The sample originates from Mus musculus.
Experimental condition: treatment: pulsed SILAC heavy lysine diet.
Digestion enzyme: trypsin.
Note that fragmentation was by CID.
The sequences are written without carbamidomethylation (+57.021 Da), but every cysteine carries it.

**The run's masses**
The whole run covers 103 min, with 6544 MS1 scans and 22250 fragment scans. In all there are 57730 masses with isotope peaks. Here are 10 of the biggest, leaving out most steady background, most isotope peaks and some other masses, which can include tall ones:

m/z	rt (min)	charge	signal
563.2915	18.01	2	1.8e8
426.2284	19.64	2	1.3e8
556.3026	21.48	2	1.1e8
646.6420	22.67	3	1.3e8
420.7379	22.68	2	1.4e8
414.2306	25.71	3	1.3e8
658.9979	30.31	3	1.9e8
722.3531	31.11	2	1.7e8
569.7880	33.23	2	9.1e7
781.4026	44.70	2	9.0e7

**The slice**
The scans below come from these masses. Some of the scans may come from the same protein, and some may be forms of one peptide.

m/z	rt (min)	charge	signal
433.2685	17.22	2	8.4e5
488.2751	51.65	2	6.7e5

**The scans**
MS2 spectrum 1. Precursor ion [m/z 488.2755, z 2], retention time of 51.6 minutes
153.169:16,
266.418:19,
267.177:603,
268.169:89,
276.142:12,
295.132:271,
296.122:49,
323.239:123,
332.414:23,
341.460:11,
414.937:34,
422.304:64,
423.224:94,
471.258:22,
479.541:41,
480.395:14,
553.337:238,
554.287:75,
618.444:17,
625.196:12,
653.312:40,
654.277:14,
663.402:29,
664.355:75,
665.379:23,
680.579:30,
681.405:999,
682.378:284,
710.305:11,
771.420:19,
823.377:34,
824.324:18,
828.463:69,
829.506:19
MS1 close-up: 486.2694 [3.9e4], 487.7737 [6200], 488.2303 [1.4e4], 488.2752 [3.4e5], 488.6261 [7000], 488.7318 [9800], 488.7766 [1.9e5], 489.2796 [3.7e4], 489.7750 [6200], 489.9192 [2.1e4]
Identified fragments:
ion	m/z
y6	681.405
b2	295.132
y5	553.337
y3	323.239
y6-NH3	664.355
y7	828.463
y4	422.304
b5	653.312
b6	710.305
Best hit: FFQMVGLK(+6.02)
ID confidence: secure, 99%
Source protein: Parvalbumin alpha (Pvalb, P32848)

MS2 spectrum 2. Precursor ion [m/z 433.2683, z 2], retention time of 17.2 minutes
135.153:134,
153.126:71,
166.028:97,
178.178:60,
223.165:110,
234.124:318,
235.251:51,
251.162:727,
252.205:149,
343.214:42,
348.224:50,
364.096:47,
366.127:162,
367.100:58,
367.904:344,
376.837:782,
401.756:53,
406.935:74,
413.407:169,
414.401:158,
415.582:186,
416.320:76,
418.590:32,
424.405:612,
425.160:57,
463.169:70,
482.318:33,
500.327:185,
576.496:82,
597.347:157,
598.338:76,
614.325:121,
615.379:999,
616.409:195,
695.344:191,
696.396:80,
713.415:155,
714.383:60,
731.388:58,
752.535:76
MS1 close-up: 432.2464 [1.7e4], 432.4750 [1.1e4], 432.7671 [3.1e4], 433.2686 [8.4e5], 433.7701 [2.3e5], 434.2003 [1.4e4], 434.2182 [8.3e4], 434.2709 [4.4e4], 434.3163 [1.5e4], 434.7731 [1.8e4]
Identified fragments:
ion	m/z
y5	615.379
b6	713.415
y2	252.205
b5	614.325
b6-NH3	696.396
y5-NH3	598.338
Best hit: IHDNK(+6.02)VK(+6.02)
ID confidence: secure, 99%
Source protein: Asporin (Aspn, Q99MQ4)

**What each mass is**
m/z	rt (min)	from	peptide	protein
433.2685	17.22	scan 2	IHDNK(+6.02)VK(+6.02)	Aspn
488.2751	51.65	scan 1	FFQMVGLK(+6.02)	Pvalb